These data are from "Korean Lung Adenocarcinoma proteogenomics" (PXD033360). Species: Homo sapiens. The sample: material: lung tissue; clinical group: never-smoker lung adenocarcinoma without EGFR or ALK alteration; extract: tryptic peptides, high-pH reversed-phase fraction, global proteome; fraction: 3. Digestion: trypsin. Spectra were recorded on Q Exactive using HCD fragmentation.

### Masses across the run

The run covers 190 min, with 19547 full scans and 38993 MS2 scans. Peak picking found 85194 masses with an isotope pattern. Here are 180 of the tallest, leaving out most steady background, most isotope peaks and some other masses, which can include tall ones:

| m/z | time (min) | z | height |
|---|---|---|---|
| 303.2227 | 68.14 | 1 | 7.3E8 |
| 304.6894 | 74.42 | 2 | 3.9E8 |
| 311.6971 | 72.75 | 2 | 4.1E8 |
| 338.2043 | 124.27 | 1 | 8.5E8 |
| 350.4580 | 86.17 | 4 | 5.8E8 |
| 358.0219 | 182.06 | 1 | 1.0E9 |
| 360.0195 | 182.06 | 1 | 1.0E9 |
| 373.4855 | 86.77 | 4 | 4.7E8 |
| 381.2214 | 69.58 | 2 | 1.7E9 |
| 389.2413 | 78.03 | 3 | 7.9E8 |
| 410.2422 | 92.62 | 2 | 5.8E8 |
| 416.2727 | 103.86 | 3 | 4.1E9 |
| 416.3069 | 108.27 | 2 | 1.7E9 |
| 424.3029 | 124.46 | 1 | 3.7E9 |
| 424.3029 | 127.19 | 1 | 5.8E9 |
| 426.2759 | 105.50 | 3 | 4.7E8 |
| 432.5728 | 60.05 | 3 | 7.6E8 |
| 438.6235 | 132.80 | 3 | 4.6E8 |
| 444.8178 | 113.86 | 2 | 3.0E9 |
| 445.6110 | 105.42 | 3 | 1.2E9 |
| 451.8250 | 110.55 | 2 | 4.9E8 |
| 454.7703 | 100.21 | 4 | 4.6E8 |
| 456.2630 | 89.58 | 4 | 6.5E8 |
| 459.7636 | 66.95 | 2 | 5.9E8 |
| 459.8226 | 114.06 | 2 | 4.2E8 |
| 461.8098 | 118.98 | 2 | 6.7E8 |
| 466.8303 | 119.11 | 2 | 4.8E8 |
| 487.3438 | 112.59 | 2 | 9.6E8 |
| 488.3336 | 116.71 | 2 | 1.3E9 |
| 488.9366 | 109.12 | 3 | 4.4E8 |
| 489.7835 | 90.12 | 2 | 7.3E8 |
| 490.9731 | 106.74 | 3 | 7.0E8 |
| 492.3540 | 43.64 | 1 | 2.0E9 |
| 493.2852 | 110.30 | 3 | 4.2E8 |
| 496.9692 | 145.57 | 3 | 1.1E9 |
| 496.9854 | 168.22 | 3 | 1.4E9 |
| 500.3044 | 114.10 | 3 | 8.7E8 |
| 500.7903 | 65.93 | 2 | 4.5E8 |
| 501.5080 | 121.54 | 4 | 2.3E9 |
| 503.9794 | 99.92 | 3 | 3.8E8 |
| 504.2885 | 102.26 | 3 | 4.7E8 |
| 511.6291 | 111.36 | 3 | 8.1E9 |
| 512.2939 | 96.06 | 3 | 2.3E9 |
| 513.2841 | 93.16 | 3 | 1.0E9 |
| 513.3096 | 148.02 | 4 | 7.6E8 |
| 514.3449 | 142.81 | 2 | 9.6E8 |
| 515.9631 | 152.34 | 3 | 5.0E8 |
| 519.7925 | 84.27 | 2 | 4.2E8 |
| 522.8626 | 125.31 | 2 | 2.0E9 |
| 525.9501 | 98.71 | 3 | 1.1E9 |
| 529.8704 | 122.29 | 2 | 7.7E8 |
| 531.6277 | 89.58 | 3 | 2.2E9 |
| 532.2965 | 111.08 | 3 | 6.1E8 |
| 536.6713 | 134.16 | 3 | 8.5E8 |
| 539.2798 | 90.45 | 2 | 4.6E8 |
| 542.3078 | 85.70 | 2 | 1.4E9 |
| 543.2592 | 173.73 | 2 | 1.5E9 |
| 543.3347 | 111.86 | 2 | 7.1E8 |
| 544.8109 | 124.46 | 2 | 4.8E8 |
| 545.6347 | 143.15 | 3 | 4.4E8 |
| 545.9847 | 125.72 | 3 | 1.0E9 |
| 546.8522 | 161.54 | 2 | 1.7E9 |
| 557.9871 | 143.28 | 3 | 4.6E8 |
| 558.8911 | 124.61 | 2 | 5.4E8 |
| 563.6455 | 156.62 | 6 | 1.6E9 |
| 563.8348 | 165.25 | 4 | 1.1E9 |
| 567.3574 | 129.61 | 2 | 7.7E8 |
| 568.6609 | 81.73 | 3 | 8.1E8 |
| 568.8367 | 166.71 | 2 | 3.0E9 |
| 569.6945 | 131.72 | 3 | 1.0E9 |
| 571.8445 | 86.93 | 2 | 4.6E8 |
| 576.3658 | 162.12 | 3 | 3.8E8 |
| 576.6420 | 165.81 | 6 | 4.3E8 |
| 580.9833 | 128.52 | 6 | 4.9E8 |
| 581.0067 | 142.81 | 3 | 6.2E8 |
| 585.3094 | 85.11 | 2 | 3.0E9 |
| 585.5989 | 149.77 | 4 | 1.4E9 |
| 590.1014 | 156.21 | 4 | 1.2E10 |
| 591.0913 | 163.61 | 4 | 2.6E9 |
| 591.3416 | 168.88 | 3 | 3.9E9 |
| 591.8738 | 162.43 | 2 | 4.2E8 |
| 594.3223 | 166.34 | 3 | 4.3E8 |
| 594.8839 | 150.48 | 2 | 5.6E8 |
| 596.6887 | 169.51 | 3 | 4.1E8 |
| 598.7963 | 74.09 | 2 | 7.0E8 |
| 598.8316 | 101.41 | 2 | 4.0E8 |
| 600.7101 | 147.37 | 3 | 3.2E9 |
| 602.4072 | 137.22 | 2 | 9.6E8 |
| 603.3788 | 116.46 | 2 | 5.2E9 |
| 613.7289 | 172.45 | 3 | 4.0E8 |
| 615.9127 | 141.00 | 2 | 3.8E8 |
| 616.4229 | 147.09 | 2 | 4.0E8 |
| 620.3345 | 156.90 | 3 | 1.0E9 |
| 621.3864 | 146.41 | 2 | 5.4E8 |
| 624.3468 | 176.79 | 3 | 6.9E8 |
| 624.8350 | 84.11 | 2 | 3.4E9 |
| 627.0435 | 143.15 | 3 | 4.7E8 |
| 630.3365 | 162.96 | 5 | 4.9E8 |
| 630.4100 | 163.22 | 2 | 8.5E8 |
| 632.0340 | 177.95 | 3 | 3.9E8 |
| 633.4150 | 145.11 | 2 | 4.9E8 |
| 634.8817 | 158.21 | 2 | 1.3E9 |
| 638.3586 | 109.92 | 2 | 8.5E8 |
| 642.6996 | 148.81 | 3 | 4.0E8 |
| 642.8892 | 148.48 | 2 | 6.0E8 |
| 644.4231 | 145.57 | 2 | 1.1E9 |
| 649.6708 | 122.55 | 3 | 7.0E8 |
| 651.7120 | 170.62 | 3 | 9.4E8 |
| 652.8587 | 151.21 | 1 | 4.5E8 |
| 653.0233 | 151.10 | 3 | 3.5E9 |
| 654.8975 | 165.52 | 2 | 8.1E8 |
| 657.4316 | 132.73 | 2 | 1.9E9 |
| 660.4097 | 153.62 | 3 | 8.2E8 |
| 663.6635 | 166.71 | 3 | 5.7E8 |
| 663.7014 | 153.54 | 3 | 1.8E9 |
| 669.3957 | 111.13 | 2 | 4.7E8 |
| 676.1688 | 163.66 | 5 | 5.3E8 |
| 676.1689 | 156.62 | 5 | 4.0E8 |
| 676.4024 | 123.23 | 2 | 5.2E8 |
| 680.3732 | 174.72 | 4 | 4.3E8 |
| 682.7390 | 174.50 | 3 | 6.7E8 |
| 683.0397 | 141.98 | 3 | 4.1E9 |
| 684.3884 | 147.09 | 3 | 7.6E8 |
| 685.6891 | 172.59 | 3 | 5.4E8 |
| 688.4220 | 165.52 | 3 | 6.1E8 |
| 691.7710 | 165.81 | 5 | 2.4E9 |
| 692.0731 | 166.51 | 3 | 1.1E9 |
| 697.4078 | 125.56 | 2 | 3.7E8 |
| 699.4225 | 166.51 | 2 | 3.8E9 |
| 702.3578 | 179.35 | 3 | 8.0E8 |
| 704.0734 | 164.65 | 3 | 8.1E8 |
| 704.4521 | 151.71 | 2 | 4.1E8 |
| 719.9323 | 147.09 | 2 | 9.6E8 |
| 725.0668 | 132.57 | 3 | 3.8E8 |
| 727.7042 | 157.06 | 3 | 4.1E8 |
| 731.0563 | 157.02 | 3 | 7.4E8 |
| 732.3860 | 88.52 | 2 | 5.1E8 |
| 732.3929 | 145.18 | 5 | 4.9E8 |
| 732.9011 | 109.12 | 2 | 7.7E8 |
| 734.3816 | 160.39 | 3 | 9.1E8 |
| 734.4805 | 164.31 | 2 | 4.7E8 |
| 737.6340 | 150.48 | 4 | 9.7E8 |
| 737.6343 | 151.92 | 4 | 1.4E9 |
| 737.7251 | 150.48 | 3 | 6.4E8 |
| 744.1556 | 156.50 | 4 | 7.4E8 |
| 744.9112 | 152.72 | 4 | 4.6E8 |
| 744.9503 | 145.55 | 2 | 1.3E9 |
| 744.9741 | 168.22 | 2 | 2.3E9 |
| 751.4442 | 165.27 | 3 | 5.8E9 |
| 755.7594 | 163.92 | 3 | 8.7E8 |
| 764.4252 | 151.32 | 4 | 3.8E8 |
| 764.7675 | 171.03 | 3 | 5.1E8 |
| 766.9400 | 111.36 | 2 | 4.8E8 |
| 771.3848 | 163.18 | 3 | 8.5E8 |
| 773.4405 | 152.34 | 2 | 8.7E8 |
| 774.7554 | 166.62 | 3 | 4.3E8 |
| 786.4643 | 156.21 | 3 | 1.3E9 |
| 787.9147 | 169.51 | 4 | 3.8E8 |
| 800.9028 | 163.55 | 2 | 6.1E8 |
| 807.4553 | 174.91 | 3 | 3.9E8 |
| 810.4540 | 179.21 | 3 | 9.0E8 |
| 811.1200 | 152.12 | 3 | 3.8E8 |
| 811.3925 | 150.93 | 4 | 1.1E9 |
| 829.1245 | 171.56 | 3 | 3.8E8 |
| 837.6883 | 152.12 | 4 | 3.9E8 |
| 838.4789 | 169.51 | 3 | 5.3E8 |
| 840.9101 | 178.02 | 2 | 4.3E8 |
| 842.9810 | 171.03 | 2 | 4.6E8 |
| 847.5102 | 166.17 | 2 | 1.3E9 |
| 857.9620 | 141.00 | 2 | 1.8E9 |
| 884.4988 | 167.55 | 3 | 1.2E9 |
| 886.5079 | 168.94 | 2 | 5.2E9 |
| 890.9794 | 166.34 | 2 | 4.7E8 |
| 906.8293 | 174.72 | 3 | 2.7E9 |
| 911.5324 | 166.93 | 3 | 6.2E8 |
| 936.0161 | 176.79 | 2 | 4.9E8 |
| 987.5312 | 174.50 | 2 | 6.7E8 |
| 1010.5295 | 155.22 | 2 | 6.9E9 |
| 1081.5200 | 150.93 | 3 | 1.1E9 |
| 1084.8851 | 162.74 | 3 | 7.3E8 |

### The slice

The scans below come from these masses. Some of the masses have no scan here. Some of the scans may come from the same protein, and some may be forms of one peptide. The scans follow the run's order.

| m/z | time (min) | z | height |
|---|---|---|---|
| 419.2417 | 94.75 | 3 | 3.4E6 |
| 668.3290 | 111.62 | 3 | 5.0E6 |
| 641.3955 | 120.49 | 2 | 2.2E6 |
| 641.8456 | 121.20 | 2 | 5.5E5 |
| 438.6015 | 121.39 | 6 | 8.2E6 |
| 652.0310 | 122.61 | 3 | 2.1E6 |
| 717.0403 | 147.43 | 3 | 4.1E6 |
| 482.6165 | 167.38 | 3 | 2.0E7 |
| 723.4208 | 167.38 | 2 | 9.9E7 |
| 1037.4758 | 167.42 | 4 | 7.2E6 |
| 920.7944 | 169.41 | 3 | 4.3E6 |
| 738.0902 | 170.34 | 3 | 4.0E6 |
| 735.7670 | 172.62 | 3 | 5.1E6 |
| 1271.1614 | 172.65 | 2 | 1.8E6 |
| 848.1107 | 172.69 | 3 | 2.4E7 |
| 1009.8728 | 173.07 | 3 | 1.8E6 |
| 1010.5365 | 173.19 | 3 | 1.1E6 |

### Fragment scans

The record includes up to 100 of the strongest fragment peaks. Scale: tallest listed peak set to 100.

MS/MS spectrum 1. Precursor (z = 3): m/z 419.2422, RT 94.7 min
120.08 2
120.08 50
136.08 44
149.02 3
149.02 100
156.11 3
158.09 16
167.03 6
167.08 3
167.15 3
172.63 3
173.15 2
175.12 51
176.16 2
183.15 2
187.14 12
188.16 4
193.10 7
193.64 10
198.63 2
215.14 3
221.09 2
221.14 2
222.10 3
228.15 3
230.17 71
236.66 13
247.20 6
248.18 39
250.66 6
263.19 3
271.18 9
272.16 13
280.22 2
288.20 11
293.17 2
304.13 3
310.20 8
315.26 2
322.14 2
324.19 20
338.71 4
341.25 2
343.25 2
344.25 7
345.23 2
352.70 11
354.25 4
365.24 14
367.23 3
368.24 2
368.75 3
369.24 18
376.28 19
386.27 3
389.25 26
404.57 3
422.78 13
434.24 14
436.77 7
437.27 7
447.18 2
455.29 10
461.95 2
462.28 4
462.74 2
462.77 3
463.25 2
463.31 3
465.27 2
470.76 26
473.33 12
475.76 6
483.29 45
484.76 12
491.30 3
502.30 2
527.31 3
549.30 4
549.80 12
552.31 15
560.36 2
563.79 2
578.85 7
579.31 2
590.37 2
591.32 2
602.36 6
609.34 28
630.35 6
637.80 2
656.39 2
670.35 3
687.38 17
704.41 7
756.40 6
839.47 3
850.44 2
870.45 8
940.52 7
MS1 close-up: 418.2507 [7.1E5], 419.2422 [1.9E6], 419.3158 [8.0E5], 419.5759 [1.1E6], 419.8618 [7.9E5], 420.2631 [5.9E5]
Assignments:
  230.17 whole tag
  175.12 y1
  120.08 imm(F)
  483.29 b2-NH3
  136.08 imm(Y)
  609.34 y5
  389.25 y3
  687.38 b4-NH3
  158.09 y1-NH3
  552.31 y4
  434.24 b5++
  484.76 b6++
  187.14 internal TL-CO
  352.70 b4++
  288.20 y2
  193.64 b1++
  271.18 y2-NH3
  870.45 y7
  704.41 b4
  193.10 internal GY-CO
  475.76 b6-H2O++
  250.66 b2++
  756.40 y6
  630.35 b3-NH3
  304.13 internal GYT-H2O
  386.27 b1
  215.14 internal TL
  221.09 internal GY
  322.14 internal GYT
  850.44 b5-NH3
  591.32 y5-H2O
Proposed peptide: (tmt)-RNFGYTLR (0.99)

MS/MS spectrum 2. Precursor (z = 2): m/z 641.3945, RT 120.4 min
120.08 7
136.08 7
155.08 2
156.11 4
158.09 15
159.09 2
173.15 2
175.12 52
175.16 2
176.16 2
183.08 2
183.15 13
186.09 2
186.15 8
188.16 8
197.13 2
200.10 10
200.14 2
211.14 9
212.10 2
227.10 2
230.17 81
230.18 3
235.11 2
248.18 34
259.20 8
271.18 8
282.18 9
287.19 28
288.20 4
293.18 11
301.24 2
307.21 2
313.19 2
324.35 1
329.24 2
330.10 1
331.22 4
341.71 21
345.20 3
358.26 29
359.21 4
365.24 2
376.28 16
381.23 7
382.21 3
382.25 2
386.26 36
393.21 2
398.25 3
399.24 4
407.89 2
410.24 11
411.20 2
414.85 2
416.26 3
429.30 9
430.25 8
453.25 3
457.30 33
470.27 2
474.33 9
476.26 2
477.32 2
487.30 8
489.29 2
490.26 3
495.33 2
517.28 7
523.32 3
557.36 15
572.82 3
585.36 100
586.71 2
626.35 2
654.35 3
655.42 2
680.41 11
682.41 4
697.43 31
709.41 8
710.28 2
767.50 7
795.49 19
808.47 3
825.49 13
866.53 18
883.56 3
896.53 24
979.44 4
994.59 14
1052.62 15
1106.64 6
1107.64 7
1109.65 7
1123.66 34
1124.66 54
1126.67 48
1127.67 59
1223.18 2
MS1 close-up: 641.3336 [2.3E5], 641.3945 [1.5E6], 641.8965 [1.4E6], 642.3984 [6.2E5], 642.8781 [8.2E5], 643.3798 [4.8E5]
Assignments:
  585.36 b4
  230.17 whole tag
  175.12 y1
  386.26 b2
  457.30 b3
  697.43 y6
  358.26 a2
  287.19 b1
  896.53 y8
  795.49 b6
  866.53 b7
  557.36 a4
  158.09 y1-NH3
  994.59 b8
  183.15 internal PL-CO
  825.49 y7
  410.24 internal AQPL
  680.41 y6-NH3
  200.10 internal AQ
  429.30 a3
  282.18 internal PLA
  211.14 internal PL
  259.20 a1
  271.18 y2-NH3
  487.30 y4
  767.50 a6
  288.20 y2
  399.24 y3-NH3
  682.41 b5
  416.26 y3
  398.25 y3-H2O
  523.32 internal PLAQL
  808.47 y7-NH3
  313.19 internal LAQ
  470.27 y4-NH3
Proposed peptide: (tmt)-GVAQPLAQLR (0.99)

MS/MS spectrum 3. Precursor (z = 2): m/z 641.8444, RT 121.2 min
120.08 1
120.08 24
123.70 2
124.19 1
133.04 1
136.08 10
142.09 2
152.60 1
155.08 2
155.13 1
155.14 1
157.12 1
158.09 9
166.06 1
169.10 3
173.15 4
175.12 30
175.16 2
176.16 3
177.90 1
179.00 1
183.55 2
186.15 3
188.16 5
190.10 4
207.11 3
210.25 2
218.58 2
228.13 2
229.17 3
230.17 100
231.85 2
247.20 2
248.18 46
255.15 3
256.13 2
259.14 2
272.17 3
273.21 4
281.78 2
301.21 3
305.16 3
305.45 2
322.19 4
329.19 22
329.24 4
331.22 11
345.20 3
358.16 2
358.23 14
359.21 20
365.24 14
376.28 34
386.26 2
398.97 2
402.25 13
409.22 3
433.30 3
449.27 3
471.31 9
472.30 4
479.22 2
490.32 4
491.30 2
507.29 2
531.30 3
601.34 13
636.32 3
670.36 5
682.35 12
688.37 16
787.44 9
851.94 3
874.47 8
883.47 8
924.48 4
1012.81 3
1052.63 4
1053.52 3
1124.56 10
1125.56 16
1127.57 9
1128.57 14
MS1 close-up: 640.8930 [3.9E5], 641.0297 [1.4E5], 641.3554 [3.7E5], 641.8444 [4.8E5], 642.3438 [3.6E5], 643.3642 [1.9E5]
Assignments:
  230.17 whole tag
  175.12 y1
  120.08 imm(F)
  359.21 b1
  688.37 b4
  601.34 b3
  682.35 y6
  331.22 a1
  158.09 y1-NH3
  787.44 b5
  874.47 b6
  670.36 b4-H2O
  924.48 y8
  472.30 b2
  322.19 y2
  409.22 y3
  305.16 y2-NH3
  479.22 y4-NH3
Proposed peptide: (tmt)-ELESVSSFR (0.99)

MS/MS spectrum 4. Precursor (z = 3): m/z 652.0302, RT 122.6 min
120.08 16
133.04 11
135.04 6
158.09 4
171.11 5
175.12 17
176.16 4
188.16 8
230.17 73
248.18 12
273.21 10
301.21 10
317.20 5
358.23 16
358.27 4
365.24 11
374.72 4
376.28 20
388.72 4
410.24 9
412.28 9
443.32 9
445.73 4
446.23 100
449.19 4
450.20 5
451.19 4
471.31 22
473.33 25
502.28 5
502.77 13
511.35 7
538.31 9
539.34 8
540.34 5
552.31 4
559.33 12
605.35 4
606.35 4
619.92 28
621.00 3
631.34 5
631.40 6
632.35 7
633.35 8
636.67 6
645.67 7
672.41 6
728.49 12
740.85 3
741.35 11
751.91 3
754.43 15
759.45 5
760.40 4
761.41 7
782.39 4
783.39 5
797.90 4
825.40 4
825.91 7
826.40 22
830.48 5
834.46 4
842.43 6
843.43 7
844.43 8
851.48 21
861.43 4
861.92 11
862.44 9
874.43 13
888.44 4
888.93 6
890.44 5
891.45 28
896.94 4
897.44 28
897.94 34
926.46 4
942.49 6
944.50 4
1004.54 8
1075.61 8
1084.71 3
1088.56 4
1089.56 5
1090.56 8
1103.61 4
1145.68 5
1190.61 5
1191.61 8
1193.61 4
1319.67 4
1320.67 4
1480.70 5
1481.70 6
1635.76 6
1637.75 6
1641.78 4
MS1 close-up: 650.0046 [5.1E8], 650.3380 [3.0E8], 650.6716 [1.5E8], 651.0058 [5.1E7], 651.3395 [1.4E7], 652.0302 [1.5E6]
Assignments:
  446.23 b5++
  230.17 whole tag
  891.45 b5
  851.48 y5
  376.28 y1
  120.08 imm(F)
  754.43 y4
  874.43 b5-NH3
  502.77 b6++
  539.34 y2
  1004.54 b6
  1075.61 a7
  388.72 b4++
  834.46 y5-NH3
  358.27 y1-H2O
  1103.61 b7
  552.31 b7++
Proposed peptide: (tmt)-FRNEDIVPTNYK(tmt) (0.99)

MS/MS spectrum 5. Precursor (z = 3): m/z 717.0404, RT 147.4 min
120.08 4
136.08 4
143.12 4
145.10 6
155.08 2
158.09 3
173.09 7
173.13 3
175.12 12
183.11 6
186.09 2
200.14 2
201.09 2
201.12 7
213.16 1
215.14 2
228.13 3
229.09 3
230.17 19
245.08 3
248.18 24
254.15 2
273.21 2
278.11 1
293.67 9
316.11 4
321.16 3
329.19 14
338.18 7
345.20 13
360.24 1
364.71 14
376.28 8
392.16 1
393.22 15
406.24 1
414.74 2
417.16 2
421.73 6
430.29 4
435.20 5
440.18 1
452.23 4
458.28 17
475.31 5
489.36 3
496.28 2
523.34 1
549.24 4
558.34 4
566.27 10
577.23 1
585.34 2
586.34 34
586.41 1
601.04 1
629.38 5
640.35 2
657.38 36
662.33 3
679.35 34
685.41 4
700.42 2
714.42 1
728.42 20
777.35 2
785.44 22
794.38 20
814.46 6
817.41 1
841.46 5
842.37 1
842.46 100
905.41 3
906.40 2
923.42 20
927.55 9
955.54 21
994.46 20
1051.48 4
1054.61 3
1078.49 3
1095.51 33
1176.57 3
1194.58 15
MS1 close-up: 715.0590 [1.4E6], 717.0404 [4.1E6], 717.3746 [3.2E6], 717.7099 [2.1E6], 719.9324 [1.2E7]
Assignments:
  842.46 b7
  657.38 b4
  586.34 b3
  679.35 y5
  1095.51 y9
  785.44 b6
  955.54 b8
  994.46 y8
  923.42 y7
  728.42 b5
  794.38 y6
  230.17 whole tag
  458.28 b2
  1194.58 y10
  345.20 b1
  175.12 y1
  566.27 y4
  927.55 a8
  173.09 internal TA
  201.12 internal VT
  338.18 y2
  145.10 internal TA-CO
  814.46 a7
  183.11 internal VT-H2O
  629.38 a4
  435.20 y3-NH3
  136.08 imm(Y)
  452.23 y3
  430.29 a2
  549.24 y4-NH3
  316.11 internal AED
  558.34 a3
  321.16 y2-NH3
  158.09 y1-NH3
  173.13 internal VT-CO
  245.08 internal ED
  1176.57 y10-H2O
  905.41 y7-H2O
  229.09 internal NN
  1078.49 y9-NH3
  662.33 y5-NH3
  1054.61 b9
  228.13 internal LN
  201.09 internal AE
  700.42 a5
  640.35 b4-NH3
  200.14 internal LN-CO
  417.16 internal TAED
  906.40 y7-NH3
  777.35 y6-NH3
  155.08 internal TA-H2O
  186.09 internal AGG
  392.16 internal NNY
  278.11 internal NY
  213.16 internal IV
Proposed peptide: (tmt)-DIQAAGGIVTAEDLNNYR (0.99)

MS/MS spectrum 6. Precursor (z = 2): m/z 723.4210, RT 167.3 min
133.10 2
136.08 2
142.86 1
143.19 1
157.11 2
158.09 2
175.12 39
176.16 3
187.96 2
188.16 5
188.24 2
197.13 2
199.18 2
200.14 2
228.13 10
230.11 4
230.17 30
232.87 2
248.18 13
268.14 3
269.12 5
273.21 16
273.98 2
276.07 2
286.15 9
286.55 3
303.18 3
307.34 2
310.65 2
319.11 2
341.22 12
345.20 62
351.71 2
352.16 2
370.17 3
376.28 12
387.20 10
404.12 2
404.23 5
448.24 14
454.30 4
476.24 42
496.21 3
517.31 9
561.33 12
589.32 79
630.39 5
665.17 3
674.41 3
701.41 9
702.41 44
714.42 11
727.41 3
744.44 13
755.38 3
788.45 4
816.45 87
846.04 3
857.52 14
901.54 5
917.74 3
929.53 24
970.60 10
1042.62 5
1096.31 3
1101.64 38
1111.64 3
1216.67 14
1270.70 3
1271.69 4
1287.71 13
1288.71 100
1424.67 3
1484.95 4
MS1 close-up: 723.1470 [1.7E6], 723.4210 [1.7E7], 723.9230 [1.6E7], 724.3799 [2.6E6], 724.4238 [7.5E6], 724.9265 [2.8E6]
Assignments:
  816.45 b5
  589.32 b3
  345.20 b1
  702.41 b4
  476.24 b2
  175.12 y1
  1101.64 y9
  230.17 whole tag
  929.53 b6
  857.52 y7
  448.24 a2
  744.44 y6
  341.22 internal LIN
  561.33 a3
  714.42 precursor-H2O++
  970.60 y8
  387.20 y3-NH3
  228.13 internal IN
  286.15 y2-NH3
  517.31 y4
  1042.62 b7
  404.23 y3
  630.39 y5
  901.54 a6
  230.11 internal TQ
  454.30 internal LINI
  788.45 a5
  674.41 a4
  303.18 y2
  727.41 y6-NH3
  158.09 y1-NH3
  157.11 y1-H2O
  200.14 internal IN-CO
Proposed peptide: (tmt)-DMLINILTQR (0.99)

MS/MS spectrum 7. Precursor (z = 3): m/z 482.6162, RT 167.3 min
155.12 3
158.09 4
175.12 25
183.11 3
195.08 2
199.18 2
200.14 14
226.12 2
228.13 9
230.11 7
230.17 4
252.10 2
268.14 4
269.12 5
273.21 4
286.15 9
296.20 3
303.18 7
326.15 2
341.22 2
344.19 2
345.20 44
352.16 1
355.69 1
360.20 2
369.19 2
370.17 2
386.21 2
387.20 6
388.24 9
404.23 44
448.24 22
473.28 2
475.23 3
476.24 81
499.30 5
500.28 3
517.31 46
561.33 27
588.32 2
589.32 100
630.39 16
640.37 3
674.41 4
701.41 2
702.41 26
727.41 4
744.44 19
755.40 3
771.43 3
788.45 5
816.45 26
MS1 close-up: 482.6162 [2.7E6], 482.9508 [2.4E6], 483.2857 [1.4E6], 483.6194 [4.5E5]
Same neutral mass as scan 6, at another charge and at about the same time. Recurring here: scan 6's b4, b5, y1, y2, y3, y4, y5 and y6.
Assignments:
  589.32 b3
  476.24 b2
  517.31 y4
  404.23 y3
  345.20 b1
  561.33 a3
  702.41 b4
  816.45 b5
  175.12 y1
  448.24 a2
  744.44 y6
  630.39 y5
  200.14 internal IN-CO
  286.15 y2-NH3
  228.13 internal IN
  303.18 y2
  230.11 internal TQ
  387.20 y3-NH3
  499.30 y4-H2O
  788.45 a5
  727.41 y6-NH3
  158.09 y1-NH3
  674.41 a4
  230.17 whole tag
  500.28 y4-NH3
  341.22 internal LIN
  386.21 y3-H2O
Proposed peptide: (tmt)-DMLINILTQR (0.99)

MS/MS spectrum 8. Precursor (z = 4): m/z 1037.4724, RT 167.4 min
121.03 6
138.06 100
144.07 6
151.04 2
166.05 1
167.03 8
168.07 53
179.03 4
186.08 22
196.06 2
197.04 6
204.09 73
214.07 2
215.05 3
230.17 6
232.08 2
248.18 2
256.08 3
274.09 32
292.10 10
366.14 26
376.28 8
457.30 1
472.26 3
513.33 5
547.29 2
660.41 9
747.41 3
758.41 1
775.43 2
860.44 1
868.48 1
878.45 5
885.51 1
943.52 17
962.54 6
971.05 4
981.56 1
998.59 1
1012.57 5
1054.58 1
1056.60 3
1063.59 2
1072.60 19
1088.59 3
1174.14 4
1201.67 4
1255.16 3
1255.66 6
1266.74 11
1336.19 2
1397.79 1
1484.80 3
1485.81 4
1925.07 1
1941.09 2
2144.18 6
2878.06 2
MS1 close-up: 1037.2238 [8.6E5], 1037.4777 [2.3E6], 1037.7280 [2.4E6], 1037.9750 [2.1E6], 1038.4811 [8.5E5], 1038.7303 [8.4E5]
Assignments:
  138.06 ox HexNAc fragment
  204.09 ox HexNAc
  168.07 ox HexNAc-2H2O
  274.09 ox NeuAc-H2O
  366.14 ox HexHexNAc
  186.08 ox HexNAc-H2O
  1072.60 Y1++
  943.52 y6
  1266.74 y9
  292.10 ox NeuAc
  660.41 y3
  376.28 y1
  144.07 ox HexNAc fragment
  1255.66 Y3++ M+1
  2144.18 Y1
  230.17 whole tag
  513.33 y2
  971.05 Y0++
  1174.14 Y2++
  1255.16 Y3++
  1056.60 y7
  472.26 y6++
  1336.19 Y4++
  775.43 y4
  1941.09 Y0
  981.56 b7-NH3
  1397.79 y10
  457.30 b2
  868.48 b6-NH3
  758.41 y4-NH3
  998.59 b7
  885.51 b6
Proposed peptide: (tmt)-N(HexNAc4Hex5NeuAc2)LSMPLLPADFHK(tmt) isolated at M+1 (0.90)

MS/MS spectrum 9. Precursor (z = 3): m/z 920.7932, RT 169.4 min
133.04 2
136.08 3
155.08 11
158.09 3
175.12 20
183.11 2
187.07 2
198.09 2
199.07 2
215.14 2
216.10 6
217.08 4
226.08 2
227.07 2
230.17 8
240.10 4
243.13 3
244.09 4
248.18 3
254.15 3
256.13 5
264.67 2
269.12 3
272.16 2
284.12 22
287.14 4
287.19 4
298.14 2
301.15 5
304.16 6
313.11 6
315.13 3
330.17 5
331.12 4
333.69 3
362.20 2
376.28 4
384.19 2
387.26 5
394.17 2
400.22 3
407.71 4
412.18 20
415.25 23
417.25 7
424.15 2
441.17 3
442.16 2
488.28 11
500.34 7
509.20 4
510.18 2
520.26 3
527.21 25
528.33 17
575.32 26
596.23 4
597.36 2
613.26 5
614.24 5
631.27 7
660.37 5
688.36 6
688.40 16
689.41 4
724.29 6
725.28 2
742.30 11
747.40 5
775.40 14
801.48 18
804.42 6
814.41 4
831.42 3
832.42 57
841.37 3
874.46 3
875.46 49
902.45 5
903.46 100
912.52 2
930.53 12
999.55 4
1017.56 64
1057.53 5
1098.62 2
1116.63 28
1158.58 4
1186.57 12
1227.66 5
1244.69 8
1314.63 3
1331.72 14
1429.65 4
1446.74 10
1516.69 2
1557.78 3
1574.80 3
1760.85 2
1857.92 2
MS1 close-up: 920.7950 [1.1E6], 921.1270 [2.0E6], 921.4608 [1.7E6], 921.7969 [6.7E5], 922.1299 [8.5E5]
Assignments:
  903.46 b7
  1017.56 y9
  832.42 b6
  875.46 a7
  1116.63 y10
  575.32 y5
  527.21 internal PGEQD
  415.25 b2
  284.12 internal PGE
  175.12 y1
  412.18 internal PGEQ
  801.48 y7
  528.33 b3
  688.40 y6
  775.40 b5
  1331.72 y12
  1186.57 b10
  930.53 y8
  488.28 y4
  155.08 internal PG
  1446.74 y13
  1244.69 y11
  230.17 whole tag
  417.25 y3
  500.34 a3
  304.16 y2
  804.42 a6
  216.10 internal SQ
  313.11 internal QDS-H2O
  1057.53 b9
  387.26 a2
  614.24 internal PGEQDS
  747.40 a5
  1227.66 y11-NH3
  330.17 internal SEI
  244.09 internal QD
  814.41 b6-H2O
  287.19 b1
  331.12 internal QDS
  1158.58 a10
  217.08 internal SE
  287.14 y2-NH3
  999.55 y9-H2O
  1429.65 b12
  400.22 y3-NH3
  243.13 internal EI
  1314.63 b11
  315.13 internal GEQ
  1557.78 y14-NH3
  1574.80 y14
  254.15 internal LSA-H2O
  158.09 y1-NH3
  1516.69 b13
  187.07 internal GE
  1857.92 y17
  272.16 internal LSA
  912.52 y8-H2O
  215.14 internal EI-CO
  1760.85 y16
  1098.62 y10-H2O
  133.04 imm(C(cam))
  199.07 internal SE-H2O
  198.09 internal SQ-H2O
Proposed peptide: (tmt)-GQLC(cam)SGAPGEQDSQVSEILSALER (0.99)

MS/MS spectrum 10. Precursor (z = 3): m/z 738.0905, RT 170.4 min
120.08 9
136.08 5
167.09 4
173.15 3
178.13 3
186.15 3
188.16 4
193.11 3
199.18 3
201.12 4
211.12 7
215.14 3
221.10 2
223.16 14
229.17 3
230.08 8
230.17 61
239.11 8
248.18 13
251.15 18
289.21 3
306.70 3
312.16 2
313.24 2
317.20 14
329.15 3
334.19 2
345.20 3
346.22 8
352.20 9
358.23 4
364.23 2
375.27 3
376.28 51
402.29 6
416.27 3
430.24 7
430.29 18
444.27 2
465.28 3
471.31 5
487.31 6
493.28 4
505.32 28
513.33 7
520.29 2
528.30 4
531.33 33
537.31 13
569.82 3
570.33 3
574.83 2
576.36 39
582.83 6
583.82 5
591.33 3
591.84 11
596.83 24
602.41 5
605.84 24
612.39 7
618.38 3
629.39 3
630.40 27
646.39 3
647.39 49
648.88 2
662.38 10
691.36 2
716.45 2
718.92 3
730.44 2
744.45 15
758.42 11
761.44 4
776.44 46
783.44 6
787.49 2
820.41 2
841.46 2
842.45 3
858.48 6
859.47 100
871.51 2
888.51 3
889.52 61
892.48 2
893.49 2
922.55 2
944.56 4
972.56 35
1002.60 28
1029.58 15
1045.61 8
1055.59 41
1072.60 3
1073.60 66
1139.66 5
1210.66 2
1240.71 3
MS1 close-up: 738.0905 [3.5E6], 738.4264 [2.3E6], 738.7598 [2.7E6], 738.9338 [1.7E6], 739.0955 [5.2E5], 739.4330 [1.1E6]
Assignments:
  859.47 b6
  1073.60 b8
  889.52 y6
  230.17 whole tag
  376.28 y1
  647.39 y4
  776.44 y5
  1055.59 b8-H2O
  576.36 y3
  972.56 b7
  531.33 b3
  1002.60 y7
  505.32 y2
  630.40 b4
  605.84 b9++
  596.83 b9-H2O++
  251.15 internal HL
  430.29 b2
  744.45 b5
  223.16 internal HL-CO
  317.20 b1
  758.42 y5-H2O
  662.38 b10++
  352.20 internal LTH
  239.11 internal TH
  1045.61 a8
  230.08 internal ND
  211.12 internal TH-CO
  513.33 b3-H2O
  612.39 b4-H2O
  783.44 b12++
  487.31 y2-H2O
  402.29 a2
  1139.66 y8
  602.41 a4
  201.12 internal TV
  944.56 a7
  493.28 internal HLLE
  465.28 internal LTHL
  329.15 internal VND
  289.21 a1
  718.92 b11++
  570.33 y8++
  215.14 internal IT
  842.45 b6-NH3
  1240.71 y9
  841.46 y13++
  364.23 internal HLL
  334.19 internal LTH-H2O
  1210.66 b9
  871.51 y6-H2O
  221.10 internal TH-H2O
  716.45 a5
Proposed peptide: (tmt)-SITVNDLTHLLEAAEK(tmt) (0.99)

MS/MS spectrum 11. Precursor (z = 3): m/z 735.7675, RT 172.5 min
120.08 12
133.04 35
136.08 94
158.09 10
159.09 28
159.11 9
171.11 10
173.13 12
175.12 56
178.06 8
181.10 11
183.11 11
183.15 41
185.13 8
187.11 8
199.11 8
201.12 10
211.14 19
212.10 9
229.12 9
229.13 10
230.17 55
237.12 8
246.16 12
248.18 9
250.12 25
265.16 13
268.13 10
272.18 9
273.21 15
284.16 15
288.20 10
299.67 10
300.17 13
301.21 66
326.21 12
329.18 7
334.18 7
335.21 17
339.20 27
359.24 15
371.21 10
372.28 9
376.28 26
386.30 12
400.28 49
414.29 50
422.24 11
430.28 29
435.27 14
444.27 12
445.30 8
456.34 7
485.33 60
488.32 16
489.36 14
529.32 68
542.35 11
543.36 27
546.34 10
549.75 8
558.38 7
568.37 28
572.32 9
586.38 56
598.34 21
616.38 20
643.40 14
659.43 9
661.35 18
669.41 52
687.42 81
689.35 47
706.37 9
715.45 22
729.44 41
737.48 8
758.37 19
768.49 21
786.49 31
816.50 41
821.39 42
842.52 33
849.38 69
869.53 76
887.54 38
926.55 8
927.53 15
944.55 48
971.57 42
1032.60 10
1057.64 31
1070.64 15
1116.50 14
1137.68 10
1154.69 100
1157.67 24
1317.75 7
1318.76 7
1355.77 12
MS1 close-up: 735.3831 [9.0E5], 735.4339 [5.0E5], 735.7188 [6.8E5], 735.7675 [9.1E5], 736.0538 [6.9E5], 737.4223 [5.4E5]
Assignments:
  1154.69 y10
  136.08 imm(Y)
  687.42 b5
  869.53 b7-H2O
  529.32 y9++
  301.21 b1
  485.33 b3
  586.38 b4
  175.12 y1
  230.17 whole tag
  669.41 b5-H2O
  414.29 b2
  944.55 y8
  183.15 internal PL-CO
  816.50 y7
  887.54 b7
  786.49 b6
  1057.64 y9
  568.37 b4-H2O
  339.20 internal PLQ
  715.45 y6
  768.49 b6-H2O
  616.38 y5
  211.14 internal PL
  488.32 y4
  273.21 a1
  927.53 y8-NH3
  386.30 a2
  173.13 internal TV-CO
  183.11 internal TV-H2O
  201.12 internal TV
  158.09 y1-NH3
  1032.60 b8-H2O
  288.20 y2
  659.43 a5
  926.55 y8-H2O
  185.13 internal IA
  558.38 a4
  1318.76 y11 M+1
  1317.75 y11
  329.18 internal QTV
Proposed peptide: (tmt)-AIATTVTYPLQTVQSILR isolated at M+1 (0.99)

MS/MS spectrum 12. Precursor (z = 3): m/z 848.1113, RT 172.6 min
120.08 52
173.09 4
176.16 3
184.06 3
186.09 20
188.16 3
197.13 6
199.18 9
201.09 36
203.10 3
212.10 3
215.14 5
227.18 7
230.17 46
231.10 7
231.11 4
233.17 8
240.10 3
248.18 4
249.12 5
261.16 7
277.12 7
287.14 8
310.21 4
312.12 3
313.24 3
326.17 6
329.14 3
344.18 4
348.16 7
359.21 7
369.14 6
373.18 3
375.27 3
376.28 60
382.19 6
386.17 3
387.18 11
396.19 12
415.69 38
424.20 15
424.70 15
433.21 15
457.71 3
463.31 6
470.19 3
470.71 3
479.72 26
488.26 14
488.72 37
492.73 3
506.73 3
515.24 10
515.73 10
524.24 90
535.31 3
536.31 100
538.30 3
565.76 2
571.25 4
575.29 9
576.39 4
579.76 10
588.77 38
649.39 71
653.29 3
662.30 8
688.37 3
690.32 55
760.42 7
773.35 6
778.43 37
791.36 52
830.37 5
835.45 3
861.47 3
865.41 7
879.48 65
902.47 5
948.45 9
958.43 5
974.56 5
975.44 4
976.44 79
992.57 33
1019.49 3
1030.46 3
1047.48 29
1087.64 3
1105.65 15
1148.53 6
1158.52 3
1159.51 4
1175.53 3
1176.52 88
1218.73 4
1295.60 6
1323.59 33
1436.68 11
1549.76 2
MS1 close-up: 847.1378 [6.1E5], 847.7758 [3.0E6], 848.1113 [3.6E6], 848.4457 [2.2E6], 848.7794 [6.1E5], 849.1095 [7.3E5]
Assignments:
  536.31 y2
  1176.52 b9
  976.44 b7
  649.39 y3
  879.48 y5
  376.28 y1
  690.32 b4
  791.36 b5
  120.08 imm(F)
  230.17 whole tag
  778.43 y4
  201.09 internal AE
  1323.59 b10
  992.57 y6
  1047.48 b8
  186.09 internal GQ
  1105.65 y7
  488.26 b2
  1436.68 b11
  575.29 b3
  199.18 internal LL-CO
  948.45 a7
  233.17 internal FL-CO
  287.14 internal TGQ
  359.21 b1
  277.12 internal EF
  261.16 internal FL
  760.42 y4-H2O
  231.10 internal TE
  348.16 internal AEF
  227.18 internal LL
  773.35 b5-H2O
  197.13 internal LT-H2O
  326.17 internal LTE-H2O
  1148.53 a9
  1295.60 a10
  974.56 y6-H2O
  215.14 internal LT
  830.37 b6-H2O
  958.43 b7-H2O
  249.12 internal EF-CO
  1218.73 y8
  173.09 internal AE-CO
  344.18 internal LTE
  1159.51 b9-NH3
  203.10 internal TE-CO
  861.47 y5-H2O
  1087.64 y7-H2O
  1158.52 b9-H2O
  1030.46 b8-NH3
  329.14 internal QAE
  386.17 internal GQAE
  1019.49 a8
  1549.76 b12
Proposed peptide: (tmt)-EESDTGQAEFLLLTELC(cam)K(tmt) isolated at M+1 (0.99)

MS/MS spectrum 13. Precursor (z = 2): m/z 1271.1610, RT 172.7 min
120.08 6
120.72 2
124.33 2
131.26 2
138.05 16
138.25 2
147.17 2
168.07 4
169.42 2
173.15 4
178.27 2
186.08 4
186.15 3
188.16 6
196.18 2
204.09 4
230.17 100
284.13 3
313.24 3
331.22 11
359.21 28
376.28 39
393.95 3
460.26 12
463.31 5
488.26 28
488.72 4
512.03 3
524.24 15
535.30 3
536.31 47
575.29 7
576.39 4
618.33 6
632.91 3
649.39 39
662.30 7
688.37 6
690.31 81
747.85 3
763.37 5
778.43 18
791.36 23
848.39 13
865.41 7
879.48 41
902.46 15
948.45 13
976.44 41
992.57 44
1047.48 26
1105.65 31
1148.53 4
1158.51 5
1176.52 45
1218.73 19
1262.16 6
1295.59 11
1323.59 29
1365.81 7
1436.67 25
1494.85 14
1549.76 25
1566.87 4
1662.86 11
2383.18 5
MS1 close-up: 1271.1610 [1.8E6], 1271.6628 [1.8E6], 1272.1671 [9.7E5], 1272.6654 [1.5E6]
Assignments:
  230.17 whole tag
  690.31 b4
  536.31 y2
  1176.52 b9
  992.57 y6
  879.48 y5
  976.44 b7
  649.39 y3
  376.28 y1
  1105.65 y7
  1323.59 b10
  488.26 b2
  359.21 b1
  1047.48 b8
  1549.76 b12
  1436.67 b11
  791.36 b5
  1218.73 y8
  778.43 y4
  1494.85 y10
  948.45 a7
  848.39 b6
  460.26 a2
  1295.59 a10
  331.22 a1
  1365.81 y9
  575.29 b3
  1262.16 precursor-H2O++
  120.08 imm(F)
  1158.51 b9-H2O
  763.37 a5
  1148.53 a9
Proposed peptide: (tmt)-EESDTGQAEFLLLTELC(cam)K(tmt) (0.99)

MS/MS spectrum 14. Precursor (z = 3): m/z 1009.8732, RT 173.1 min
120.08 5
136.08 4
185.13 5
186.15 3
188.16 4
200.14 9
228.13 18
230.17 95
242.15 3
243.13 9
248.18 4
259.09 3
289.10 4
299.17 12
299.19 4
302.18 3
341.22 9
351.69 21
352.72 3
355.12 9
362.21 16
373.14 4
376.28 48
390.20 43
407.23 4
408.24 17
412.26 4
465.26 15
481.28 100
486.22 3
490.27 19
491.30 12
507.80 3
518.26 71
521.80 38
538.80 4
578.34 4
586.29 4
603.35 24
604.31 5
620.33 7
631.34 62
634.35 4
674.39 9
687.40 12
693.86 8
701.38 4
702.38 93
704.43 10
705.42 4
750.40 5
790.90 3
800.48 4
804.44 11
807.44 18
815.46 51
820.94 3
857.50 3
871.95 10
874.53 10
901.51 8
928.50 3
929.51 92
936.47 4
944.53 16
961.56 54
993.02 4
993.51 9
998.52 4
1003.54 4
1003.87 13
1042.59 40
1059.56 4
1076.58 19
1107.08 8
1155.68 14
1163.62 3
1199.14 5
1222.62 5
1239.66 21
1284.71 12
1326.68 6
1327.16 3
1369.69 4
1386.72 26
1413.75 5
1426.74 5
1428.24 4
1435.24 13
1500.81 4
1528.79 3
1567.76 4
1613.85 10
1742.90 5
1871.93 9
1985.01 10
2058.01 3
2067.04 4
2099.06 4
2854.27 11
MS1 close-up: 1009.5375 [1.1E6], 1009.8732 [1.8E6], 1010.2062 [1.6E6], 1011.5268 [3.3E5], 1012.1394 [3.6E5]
Assignments:
  481.28 y7++
  230.17 whole tag
  702.38 b4
  929.51 b6
  518.26 b2
  631.34 b3
  961.56 y7
  815.46 b5
  376.28 y1
  390.20 b1
  1042.59 b7
  1386.72 y10
  603.35 a3
  1239.66 y9
  490.27 a2
  1076.58 y8
  228.13 internal LN
  944.53 y7-NH3
  362.21 a1
  1155.68 b8
  1003.87 precursor-NH3+++
  491.30 y2
  687.40 y4-NH3
  299.17 internal ALN
  1284.71 b9
  704.43 y4
  874.53 y6
  1985.01 y15
  1613.85 y12
  871.95 y13++
  355.12 internal EEN-H2O
  341.22 internal LNI
  1871.93 y14
  674.39 a4
  200.14 internal LN-CO
  243.13 internal LE
  693.86 y10++
  901.51 a6
  620.33 y9++
  120.08 imm(F)
  1742.90 y13
  1413.75 b10
  185.13 internal IA
  1222.62 y9-NH3
  750.40 y11++
  1369.69 y10-NH3
  936.47 y14++
  412.26 internal IALN
  1003.54 precursor-H2O+++
  993.02 y15++
  538.80 y8++
  800.48 y5-NH3
  1059.56 y8-NH3
  373.14 internal EEN
  136.08 imm(Y)
  857.50 y6-NH3
  486.22 internal LEEN
  259.09 internal EE
  242.15 internal QI
  352.72 y4++
Proposed peptide: (tmt)-C(cam)QIALNILEENLFYDSGIGRDK(tmt) isolated at M+1 (0.99)

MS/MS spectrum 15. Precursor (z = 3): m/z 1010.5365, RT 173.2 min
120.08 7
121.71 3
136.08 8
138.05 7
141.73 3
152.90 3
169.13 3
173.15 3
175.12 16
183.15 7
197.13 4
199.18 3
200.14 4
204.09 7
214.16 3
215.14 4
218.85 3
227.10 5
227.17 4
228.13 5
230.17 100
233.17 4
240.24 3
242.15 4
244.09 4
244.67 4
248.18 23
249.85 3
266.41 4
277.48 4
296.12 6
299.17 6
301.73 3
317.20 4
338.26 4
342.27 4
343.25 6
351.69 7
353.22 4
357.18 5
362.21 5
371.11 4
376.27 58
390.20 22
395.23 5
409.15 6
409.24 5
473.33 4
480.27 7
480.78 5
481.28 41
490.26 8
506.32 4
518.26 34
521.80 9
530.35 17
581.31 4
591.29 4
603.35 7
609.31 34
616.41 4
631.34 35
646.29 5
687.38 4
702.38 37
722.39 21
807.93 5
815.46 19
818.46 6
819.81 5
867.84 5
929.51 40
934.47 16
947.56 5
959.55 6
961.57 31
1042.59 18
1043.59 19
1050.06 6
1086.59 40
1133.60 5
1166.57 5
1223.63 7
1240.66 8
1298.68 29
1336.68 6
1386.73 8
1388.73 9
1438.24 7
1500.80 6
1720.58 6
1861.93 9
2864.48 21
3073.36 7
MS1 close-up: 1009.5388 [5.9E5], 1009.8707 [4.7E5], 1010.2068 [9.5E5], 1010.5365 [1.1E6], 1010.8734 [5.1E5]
Assignments:
  230.17 whole tag
  376.27 y1
  481.28 y7++
  929.51 b6
  702.38 b4
  631.34 b3
  518.26 b2
  961.57 y7
  390.20 b1
  1043.59 b7 M+1
  815.46 b5
  1042.59 b7
  490.26 a2
  1386.73 y10
  136.08 imm(Y)
  120.08 imm(F)
  603.35 a3
  299.17 internal ALN
  1050.06 y16++
  362.21 a1
  807.93 y12++
  228.13 internal GIG
Proposed peptide: (tmt)-C(cam)QIALNILEEN(deam)LFYDSGIGRDK(tmt) isolated at M+2 (0.85) / another sequence or form (0.15)

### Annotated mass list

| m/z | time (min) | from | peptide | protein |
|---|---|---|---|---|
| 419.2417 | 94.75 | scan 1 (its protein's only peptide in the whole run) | (tmt)-RNFGYTLR | SERPIND1 (rests on one peptide) |
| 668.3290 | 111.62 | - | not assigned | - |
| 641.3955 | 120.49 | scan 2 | (tmt)-GVAQPLAQLR | SMTN |
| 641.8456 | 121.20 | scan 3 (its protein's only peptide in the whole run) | (tmt)-ELESVSSFR | MTMR3 (rests on one peptide) |
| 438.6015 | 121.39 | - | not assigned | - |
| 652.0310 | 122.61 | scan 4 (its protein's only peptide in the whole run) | (tmt)-FRNEDIVPTNYK(tmt) | SLC25A17 (rests on one peptide) |
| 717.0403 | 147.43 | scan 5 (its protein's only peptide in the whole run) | (tmt)-DIQAAGGIVTAEDLNNYR | GGT1 (or a close relative) (rests on one peptide) |
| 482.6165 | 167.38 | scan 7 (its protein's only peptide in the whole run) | (tmt)-DMLINILTQR | ANXA10 (rests on one peptide) |
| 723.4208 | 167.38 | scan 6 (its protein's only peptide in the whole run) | (tmt)-DMLINILTQR | ANXA10 (rests on one peptide) |
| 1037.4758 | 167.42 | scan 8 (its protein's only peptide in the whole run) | (tmt)-N(HexNAc4Hex5NeuAc2)LSMPLLPADFHK(tmt) isolated at M+1 | SERPIND1 (rests on one peptide) |
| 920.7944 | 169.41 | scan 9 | (tmt)-GQLC(cam)SGAPGEQDSQVSEILSALER | EMILIN1 |
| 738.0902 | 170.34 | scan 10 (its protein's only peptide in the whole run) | (tmt)-SITVNDLTHLLEAAEK(tmt) | SAMD9L (rests on one peptide) |
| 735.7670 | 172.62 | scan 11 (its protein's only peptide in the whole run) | (tmt)-AIATTVTYPLQTVQSILR isolated at M+1 | SLC25A17 (rests on one peptide) |
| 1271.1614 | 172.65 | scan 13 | (tmt)-EESDTGQAEFLLLTELC(cam)K(tmt) | GAK |
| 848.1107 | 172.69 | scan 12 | (tmt)-EESDTGQAEFLLLTELC(cam)K(tmt) isolated at M+1 | GAK |
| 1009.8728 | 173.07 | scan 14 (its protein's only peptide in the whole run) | (tmt)-C(cam)QIALNILEENLFYDSGIGRDK(tmt) isolated at M+1 | SAMD9L (rests on one peptide) |
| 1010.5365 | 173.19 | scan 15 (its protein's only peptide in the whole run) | (tmt)-C(cam)QIALNILEEN(deam)LFYDSGIGRDK(tmt) isolated at M+2 | SAMD9L (rests on one peptide) |

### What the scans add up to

- Scans 1 and 8: 2 peptides of Heparin cofactor 2 (SERPIND1, P05546). These scans cover residues 49-61 and 212-219 of its 499 residues.
- Scans 4 and 11: 2 peptides of Peroxisomal membrane protein PMP34 (SLC25A17, O43808). These scans cover residues 136-147 and 214-231 of its 307 residues.
- Scans 10, 14 and 15: 2 peptides of Sterile alpha motif domain-containing protein 9-like (SAMD9L, Q8IVG5). These scans cover residues 1009-1030 and 1143-1158 of its 1584 residues.